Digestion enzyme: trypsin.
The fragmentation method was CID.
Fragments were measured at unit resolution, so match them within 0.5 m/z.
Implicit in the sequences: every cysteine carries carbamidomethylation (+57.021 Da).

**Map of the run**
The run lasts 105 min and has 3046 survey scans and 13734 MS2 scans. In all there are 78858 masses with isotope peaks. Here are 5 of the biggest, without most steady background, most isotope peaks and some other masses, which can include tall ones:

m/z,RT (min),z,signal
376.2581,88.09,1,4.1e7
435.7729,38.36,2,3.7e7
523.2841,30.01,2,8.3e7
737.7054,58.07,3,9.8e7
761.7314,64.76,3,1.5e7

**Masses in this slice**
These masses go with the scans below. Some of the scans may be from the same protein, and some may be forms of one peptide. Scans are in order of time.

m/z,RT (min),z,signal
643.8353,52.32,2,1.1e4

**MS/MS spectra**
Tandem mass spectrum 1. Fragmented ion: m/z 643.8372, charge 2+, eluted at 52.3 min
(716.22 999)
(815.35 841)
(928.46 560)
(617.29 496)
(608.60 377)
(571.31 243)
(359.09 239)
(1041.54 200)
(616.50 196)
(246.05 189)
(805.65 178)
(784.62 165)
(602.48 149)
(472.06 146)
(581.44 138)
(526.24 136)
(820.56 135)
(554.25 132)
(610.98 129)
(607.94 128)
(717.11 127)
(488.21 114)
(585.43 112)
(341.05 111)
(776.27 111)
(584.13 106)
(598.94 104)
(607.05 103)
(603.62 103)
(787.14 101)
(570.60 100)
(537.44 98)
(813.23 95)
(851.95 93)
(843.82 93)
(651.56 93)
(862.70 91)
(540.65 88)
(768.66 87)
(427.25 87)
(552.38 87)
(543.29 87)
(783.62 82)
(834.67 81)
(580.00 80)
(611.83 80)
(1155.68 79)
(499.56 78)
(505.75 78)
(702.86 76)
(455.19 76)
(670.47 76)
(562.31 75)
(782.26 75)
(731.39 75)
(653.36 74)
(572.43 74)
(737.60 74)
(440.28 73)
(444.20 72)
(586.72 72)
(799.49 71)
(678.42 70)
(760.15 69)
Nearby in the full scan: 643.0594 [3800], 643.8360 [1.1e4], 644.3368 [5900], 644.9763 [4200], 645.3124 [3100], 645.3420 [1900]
Annotated peaks:
- 488.21: y4
- 617.29: y5
- 716.22: y6
- 815.35: y7
- 928.46: y8
- 1041.54: y9
- 1155.68: y10
- 246.05: b2
- 359.09: b3
- 571.31: b5
- 670.47: b6
- 799.49: b7
- 341.05: b3-H2O
- 455.19: b4-NH3
- 554.25: b5-NH3
- 653.36: b6-NH3
- 782.26: b7-NH3
- 444.20: a4
- 543.29: a5
- 572.43: b5 13C
- 717.11: y6 13C
ID: MNILVVEDEPK, probability 0.99

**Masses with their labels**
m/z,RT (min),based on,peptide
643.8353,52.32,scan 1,MNILVVEDEPK